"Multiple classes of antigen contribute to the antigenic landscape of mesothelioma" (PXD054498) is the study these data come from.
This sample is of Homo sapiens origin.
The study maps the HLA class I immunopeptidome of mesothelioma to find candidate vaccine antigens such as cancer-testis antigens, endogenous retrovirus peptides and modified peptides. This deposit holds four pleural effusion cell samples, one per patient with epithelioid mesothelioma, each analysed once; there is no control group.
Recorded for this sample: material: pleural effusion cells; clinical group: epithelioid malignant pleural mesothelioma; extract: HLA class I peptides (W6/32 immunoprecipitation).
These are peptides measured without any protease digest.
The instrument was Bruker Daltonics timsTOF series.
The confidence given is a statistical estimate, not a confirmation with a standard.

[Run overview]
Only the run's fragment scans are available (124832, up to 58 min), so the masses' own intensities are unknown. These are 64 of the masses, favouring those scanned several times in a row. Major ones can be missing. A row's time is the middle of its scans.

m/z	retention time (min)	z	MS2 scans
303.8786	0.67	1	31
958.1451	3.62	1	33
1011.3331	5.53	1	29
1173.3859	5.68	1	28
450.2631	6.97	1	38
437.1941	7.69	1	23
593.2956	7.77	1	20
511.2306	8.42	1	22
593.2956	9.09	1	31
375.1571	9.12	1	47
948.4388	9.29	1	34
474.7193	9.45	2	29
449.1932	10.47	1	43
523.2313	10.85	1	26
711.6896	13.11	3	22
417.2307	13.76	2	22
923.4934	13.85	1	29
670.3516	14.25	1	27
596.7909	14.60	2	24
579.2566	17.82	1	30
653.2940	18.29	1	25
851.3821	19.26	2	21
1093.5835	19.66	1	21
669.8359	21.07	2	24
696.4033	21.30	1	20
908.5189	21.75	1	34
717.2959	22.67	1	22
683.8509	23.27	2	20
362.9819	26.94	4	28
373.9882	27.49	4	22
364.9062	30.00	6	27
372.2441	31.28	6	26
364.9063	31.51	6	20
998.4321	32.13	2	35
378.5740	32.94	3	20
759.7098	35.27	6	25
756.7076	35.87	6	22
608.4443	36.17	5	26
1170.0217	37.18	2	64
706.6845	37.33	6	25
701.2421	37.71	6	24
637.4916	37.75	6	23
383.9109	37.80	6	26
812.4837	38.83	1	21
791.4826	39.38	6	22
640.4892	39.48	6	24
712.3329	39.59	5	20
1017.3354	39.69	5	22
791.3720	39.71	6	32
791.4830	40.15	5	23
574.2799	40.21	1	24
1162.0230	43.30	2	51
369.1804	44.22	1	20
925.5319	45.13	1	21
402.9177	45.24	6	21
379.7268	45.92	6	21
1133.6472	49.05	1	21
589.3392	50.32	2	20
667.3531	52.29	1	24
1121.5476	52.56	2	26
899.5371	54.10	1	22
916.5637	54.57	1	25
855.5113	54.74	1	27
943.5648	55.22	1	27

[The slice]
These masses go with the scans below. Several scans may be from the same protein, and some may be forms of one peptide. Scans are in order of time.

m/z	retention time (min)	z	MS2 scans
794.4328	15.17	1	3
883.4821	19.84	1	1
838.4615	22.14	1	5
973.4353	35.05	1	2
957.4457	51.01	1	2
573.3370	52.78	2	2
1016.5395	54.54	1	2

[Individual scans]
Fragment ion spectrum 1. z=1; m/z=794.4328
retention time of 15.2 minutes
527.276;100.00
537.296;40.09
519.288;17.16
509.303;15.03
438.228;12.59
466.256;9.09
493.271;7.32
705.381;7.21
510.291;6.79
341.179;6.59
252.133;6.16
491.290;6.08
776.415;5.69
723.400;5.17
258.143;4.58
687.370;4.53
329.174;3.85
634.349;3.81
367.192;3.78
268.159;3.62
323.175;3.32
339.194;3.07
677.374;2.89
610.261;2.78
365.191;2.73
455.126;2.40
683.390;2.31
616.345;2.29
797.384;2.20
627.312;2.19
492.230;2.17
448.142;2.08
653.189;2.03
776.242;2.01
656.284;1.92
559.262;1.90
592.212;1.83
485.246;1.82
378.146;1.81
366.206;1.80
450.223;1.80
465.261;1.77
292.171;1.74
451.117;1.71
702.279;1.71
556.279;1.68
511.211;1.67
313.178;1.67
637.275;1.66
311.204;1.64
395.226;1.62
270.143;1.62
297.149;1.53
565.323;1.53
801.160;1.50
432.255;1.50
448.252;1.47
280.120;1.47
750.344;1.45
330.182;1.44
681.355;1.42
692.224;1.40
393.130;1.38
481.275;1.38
Peak labels: {"y3": 258.143, "y4": 329.174, "y6": 527.276, "y8": 723.400, "b3": 268.159, "b5": 466.256, "b6": 537.296, "b7": 634.349, "b8": 705.381, "b5-H2O": 448.252, "b6-H2O": 519.288, "b7-H2O": 616.345, "b8-H2O": 687.370, "a6": 509.303, "parent-H2O": 776.415, "internal PTA-H2O": 252.133, "internal PTA": 270.143, "internal TAPA": 341.179, "internal PTAP": 367.192, "internal PVPT": 395.226, "internal PTAPA": 438.228, "y4 isotope": 330.182}
Proposed sequence: APVPTAPAA - firm, 99%
Source protein: Reticulon-4 (RTN4, Q9NQC3)

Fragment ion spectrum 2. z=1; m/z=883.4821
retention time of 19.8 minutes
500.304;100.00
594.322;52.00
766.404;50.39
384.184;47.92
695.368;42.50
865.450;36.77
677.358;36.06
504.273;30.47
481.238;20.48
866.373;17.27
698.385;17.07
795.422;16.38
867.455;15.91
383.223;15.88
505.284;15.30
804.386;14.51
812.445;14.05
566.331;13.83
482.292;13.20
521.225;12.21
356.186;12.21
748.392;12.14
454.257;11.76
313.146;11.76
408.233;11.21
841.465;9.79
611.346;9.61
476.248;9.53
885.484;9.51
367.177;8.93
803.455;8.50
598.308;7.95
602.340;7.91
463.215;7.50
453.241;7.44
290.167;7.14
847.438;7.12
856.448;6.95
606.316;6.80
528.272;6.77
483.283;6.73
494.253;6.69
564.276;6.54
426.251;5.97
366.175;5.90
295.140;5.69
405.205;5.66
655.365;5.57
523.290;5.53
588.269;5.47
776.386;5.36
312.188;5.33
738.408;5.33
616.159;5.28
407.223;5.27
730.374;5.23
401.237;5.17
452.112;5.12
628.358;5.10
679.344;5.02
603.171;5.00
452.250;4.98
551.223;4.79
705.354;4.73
Peak labels: {"y3": 290.167, "y5": 500.304, "y6": 628.358, "y8": 812.445, "b4": 384.184, "b5": 481.238, "b6": 594.322, "b7": 695.368, "b8": 766.404, "y5-H2O": 482.292, "y8-NH3": 795.422, "b4-H2O": 366.175, "b7-H2O": 677.358, "b8-H2O": 748.392, "a4": 356.186, "a5": 453.241, "a6": 566.331, "a8": 738.408, "internal PSQ-H2O": 295.140, "internal PIT": 312.188, "internal PSQ": 313.146, "internal PITA": 383.223, "internal PSQPI": 523.290}
Proposed sequence: APSQPITAV - firm, 99%
Source protein: YLP motif-containing protein 1 (YLPM1, P49750)

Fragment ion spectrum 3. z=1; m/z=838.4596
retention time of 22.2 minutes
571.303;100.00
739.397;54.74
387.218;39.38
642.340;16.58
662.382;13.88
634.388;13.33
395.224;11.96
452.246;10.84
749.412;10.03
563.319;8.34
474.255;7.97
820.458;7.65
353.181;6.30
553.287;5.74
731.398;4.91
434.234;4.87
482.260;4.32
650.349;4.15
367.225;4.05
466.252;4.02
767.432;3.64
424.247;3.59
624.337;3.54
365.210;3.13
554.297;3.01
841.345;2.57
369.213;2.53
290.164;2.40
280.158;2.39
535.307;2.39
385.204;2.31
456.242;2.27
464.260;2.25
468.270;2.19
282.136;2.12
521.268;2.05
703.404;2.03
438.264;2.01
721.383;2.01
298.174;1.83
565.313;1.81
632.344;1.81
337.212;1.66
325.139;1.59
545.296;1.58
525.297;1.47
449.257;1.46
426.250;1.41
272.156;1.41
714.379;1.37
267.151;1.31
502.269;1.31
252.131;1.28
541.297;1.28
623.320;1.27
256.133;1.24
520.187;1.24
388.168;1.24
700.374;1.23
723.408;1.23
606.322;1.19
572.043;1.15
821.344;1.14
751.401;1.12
Peak labels: {"y3": 290.164, "y4": 387.218, "y5": 474.255, "y6": 571.303, "y7": 642.340, "y8": 739.397, "b4": 365.210, "b5": 452.246, "b7": 662.382, "b8": 749.412, "y3-H2O": 272.156, "y4-H2O": 369.213, "y5-H2O": 456.242, "y6-H2O": 553.287, "y7-H2O": 624.337, "y8-H2O": 721.383, "b5-H2O": 434.234, "b8-H2O": 731.398, "a5": 424.247, "a7": 634.388, "parent-H2O": 820.458, "internal SPL-H2O": 280.158, "internal SPL": 298.174, "internal PAPS": 353.181, "internal SPLS": 385.204, "internal PSPL": 395.224, "internal PSPLS": 482.260, "internal PAPSPL": 563.319, "y6-H2O isotope": 554.297}
Proposed sequence: VPAPSPLSA - firm, 99%
Source protein: Reticulon-4 (RTN4, Q9NQC3)

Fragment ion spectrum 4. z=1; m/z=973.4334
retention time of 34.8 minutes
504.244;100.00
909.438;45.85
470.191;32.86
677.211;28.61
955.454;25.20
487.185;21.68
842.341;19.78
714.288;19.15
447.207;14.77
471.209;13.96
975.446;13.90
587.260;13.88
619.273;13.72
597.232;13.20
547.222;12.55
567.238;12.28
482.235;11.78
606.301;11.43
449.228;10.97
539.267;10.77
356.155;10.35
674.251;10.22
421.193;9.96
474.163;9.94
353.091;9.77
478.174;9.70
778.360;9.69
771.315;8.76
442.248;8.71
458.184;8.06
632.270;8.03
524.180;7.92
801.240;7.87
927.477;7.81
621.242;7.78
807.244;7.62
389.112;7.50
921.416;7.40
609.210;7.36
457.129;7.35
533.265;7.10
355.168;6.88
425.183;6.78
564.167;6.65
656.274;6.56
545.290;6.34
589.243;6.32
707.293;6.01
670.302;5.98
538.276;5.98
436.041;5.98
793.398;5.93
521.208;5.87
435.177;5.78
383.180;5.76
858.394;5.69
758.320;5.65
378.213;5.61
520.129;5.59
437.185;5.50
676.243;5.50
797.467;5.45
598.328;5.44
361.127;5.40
Peak labels: {"y5": 504.244, "y6": 619.273, "b3": 355.168, "b4": 470.191, "b5": 567.238, "b6": 714.288, "b7": 771.315, "b8": 842.341, "y8-H2O": 858.394, "parent-CH4SO": 909.438, "parent-H2O": 955.454}
Proposed sequence: PAWDPM(+15.99)GAL - firm, 99%
Source protein: Bleomycin hydrolase (BLMH, Q13867)

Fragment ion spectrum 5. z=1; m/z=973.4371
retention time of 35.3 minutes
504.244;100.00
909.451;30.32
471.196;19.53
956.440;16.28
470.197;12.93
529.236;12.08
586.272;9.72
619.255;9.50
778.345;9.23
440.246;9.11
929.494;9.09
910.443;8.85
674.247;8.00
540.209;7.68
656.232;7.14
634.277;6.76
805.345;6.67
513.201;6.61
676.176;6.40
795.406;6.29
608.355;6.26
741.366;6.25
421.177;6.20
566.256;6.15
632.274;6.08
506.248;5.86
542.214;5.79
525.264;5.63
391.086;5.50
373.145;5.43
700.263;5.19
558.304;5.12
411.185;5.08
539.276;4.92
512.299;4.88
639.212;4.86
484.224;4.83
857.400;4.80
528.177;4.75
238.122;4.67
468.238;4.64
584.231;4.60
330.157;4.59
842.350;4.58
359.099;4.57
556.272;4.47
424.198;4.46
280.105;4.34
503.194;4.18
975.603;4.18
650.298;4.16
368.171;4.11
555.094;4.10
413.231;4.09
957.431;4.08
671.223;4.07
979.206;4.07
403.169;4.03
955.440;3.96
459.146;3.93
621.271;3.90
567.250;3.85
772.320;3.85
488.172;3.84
The same precursor as scan 4. Shared peaks include that scan's b4, b5, b8 and y5.
Peak labels: {"y5": 504.244, "y7": 805.345, "b4": 470.197, "b5": 567.250, "b8": 842.350, "y5-CH4SO": 440.246, "b8-CH4SO": 778.345, "internal AWD": 373.145}
Proposed sequence: PAWDPM(+15.99)GAL - firm, 98%
Source protein: Bleomycin hydrolase (BLMH, Q13867)

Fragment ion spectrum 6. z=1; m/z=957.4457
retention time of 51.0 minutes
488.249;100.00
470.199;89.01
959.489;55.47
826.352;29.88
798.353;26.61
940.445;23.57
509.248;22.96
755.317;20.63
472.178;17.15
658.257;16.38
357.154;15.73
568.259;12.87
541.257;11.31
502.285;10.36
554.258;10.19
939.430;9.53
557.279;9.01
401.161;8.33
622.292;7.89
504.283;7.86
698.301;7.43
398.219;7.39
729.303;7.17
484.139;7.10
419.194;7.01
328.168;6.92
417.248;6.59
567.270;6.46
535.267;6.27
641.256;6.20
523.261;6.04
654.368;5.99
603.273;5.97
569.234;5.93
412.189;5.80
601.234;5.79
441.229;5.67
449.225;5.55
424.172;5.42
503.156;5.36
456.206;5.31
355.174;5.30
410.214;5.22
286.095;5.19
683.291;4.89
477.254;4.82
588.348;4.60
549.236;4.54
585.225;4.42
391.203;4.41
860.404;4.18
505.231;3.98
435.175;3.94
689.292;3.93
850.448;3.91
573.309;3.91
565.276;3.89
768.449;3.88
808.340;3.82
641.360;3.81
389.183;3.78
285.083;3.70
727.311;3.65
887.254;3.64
Relative to scan 4, this peptide measures about 15.99 Da lighter. Recurring here: scan 4's b3 and b4. Moved by the same mass: that scan's b6 to 698.301, b7 to 755.317, b8 to 826.352, y5 to 488.249, y6 to 603.273.
Peak labels: {"y4": 391.203, "y5": 488.249, "y6": 603.273, "y8": 860.404, "b3": 355.174, "b4": 470.199, "b5": 567.270, "b6": 698.301, "b7": 755.317, "b8": 826.352, "b5-H2O": 549.236, "b8-H2O": 808.340, "a7": 727.311, "a8": 798.353, "parent-H2O": 939.430, "parent-NH3": 940.445, "internal PMGA": 357.154}
Proposed sequence: PAWDPMGAL - firm, 99%
Source protein: Bleomycin hydrolase (BLMH, Q13867)

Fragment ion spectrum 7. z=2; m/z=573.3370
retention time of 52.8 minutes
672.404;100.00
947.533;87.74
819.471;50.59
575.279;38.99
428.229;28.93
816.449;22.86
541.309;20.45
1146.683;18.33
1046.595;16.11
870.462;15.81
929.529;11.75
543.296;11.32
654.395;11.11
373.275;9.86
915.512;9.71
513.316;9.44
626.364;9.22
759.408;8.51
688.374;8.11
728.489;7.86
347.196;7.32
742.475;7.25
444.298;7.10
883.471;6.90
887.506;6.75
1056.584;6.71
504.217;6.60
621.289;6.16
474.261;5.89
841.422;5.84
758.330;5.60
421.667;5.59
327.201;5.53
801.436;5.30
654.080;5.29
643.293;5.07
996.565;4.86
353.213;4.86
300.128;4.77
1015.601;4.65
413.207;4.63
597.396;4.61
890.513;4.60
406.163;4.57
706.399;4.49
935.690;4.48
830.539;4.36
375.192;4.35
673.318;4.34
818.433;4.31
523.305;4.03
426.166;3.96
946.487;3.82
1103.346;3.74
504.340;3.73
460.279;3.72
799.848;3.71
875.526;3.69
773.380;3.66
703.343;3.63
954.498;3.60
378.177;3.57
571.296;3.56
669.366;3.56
Peak labels: {"y3": 373.275, "y4": 444.298, "y6": 672.404, "y7": 819.471, "y8": 890.513, "y9": 947.533, "y10": 1046.595, "b4": 327.201, "b5": 474.261, "b8": 773.380, "b9-H2O": 883.471, "b10-H2O": 996.565, "internal PMAK": 428.229, "internal PMAKL": 541.309}
Proposed sequence: VVGAFPMAKLL - firm, 99%
Source protein: Optic atrophy 3 protein (OPA3, Q9H6K4)

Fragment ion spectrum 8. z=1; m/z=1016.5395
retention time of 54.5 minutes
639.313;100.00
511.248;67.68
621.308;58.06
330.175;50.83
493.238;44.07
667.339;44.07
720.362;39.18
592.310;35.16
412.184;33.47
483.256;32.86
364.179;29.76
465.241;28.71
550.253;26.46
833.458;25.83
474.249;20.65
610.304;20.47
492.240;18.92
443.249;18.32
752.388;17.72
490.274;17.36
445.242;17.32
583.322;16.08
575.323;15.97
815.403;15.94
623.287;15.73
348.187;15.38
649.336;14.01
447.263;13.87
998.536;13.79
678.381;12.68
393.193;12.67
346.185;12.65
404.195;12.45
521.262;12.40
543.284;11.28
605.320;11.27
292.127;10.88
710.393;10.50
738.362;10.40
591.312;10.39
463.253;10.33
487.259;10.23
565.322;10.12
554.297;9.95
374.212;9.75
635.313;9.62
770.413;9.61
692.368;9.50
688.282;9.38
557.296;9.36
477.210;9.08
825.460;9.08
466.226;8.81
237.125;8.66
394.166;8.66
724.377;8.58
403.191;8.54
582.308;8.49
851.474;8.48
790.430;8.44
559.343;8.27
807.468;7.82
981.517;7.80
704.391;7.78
Peak labels: {"y7": 770.413, "b3": 348.187, "b4": 511.248, "b5": 610.304, "b6": 667.339, "b7": 738.362, "b8": 851.474, "y7-H2O": 752.388, "b4-H2O": 493.238, "b5-H2O": 592.310, "b6-H2O": 649.336, "b7-H2O": 720.362, "b8-H2O": 833.458, "a4": 483.256, "parent-H2O": 998.536, "internal TYV": 364.179, "internal FTY-H2O": 394.166, "internal FTY": 412.184}
Proposed sequence: VFTYVGALF - firm, 99%
Source protein: Reticulon-4 (RTN4, Q9NQC3)

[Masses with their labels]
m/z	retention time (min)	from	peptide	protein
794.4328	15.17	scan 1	APVPTAPAA	RTN4
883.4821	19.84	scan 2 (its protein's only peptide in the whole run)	APSQPITAV	YLPM1 (rests on one peptide)
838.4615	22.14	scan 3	VPAPSPLSA	RTN4
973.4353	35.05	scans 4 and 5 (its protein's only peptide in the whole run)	PAWDPM(+15.99)GAL	BLMH (rests on one peptide)
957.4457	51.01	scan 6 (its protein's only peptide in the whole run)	PAWDPMGAL	BLMH (rests on one peptide)
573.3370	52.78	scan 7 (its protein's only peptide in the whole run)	VVGAFPMAKLL	OPA3 (rests on one peptide)
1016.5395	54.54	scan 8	VFTYVGALF	RTN4

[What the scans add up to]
- Scans 1, 3 and 8: 3 peptides of Reticulon-4 (RTN4, Q9NQC3). These scans cover residues 66-74, 117-125 and 1127-1135 of its 1192 residues.